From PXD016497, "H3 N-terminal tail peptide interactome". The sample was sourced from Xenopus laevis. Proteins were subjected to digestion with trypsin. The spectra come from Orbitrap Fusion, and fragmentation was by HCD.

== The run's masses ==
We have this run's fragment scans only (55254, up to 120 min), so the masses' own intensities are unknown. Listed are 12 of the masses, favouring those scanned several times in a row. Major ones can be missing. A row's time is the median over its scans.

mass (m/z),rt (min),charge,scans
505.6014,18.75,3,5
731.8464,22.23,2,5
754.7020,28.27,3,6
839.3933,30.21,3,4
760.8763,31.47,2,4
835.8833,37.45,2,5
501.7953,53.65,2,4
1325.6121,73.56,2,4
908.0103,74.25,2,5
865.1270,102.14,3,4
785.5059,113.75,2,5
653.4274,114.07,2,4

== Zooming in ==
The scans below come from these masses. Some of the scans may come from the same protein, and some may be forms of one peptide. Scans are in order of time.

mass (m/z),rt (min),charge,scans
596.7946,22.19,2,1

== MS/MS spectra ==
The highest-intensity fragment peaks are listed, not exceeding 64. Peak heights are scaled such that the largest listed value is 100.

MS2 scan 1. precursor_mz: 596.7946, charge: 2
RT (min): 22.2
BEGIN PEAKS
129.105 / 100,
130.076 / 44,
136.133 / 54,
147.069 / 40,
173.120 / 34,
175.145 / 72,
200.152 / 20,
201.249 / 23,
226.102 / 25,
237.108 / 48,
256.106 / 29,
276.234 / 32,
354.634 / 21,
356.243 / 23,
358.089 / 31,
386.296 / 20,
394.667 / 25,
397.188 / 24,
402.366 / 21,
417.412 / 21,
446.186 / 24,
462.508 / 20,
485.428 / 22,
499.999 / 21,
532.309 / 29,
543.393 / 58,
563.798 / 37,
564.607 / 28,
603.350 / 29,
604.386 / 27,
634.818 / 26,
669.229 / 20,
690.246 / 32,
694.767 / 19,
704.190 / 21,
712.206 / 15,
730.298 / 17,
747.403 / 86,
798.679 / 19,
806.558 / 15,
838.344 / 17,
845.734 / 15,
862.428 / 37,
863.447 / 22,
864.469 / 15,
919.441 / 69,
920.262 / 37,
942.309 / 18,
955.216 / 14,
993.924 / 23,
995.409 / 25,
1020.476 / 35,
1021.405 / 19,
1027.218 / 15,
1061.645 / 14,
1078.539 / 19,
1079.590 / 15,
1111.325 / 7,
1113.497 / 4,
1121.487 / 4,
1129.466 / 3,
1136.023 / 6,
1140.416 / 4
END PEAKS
Potential peptides: {"ATTGDGSSILDR": 0.90}
From: COP9 signalosome complex subunit 4 (cops4.L, A2RRW9)
Peak labels:
BEGIN PEAKS
129.105 / 100 <?>,
130.076 / 44 <?>,
136.133 / 54 <?>,
147.069 / 40 <?>,
173.120 / 34 <?>,
175.145 / 72 <?>,
200.152 / 20 <?>,
201.249 / 23 <?>,
226.102 / 25 <?>,
237.108 / 48 <?>,
256.106 / 29 <?>,
276.234 / 32 <?>,
354.634 / 21 <?>,
356.243 / 23 <?>,
358.089 / 31 <?>,
386.296 / 20 <?>,
394.667 / 25 <?>,
397.188 / 24 <?>,
402.366 / 21 <?>,
417.412 / 21 <?>,
446.186 / 24 <b5>,
462.508 / 20 <?>,
485.428 / 22 <?>,
499.999 / 21 <?>,
532.309 / 29 <?>,
543.393 / 58 <?>,
563.798 / 37 <?>,
564.607 / 28 <?>,
603.350 / 29 <y5>,
604.386 / 27 <?>,
634.818 / 26 <?>,
669.229 / 20 <?>,
690.246 / 32 <?>,
694.767 / 19 <?>,
704.190 / 21 <?>,
712.206 / 15 <?>,
730.298 / 17 <?>,
747.403 / 86 <y7>,
798.679 / 19 <?>,
806.558 / 15 <?>,
838.344 / 17 <?>,
845.734 / 15 <?>,
862.428 / 37 <y8>,
863.447 / 22 <?>,
864.469 / 15 <?>,
919.441 / 69 <y9>,
920.262 / 37 <?>,
942.309 / 18 <?>,
955.216 / 14 <?>,
993.924 / 23 <?>,
995.409 / 25 <?>,
1020.476 / 35 <y10>,
1021.405 / 19 <?>,
1027.218 / 15 <?>,
1061.645 / 14 <?>,
1078.539 / 19 <?>,
1079.590 / 15 <?>,
1111.325 / 7 <?>,
1113.497 / 4 <?>,
1121.487 / 4 <?>,
1129.466 / 3 <?>,
1136.023 / 6 <?>,
1140.416 / 4 <?>
END PEAKS

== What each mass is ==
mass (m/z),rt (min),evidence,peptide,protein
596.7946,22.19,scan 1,ATTGDGSSILDR,cops4.L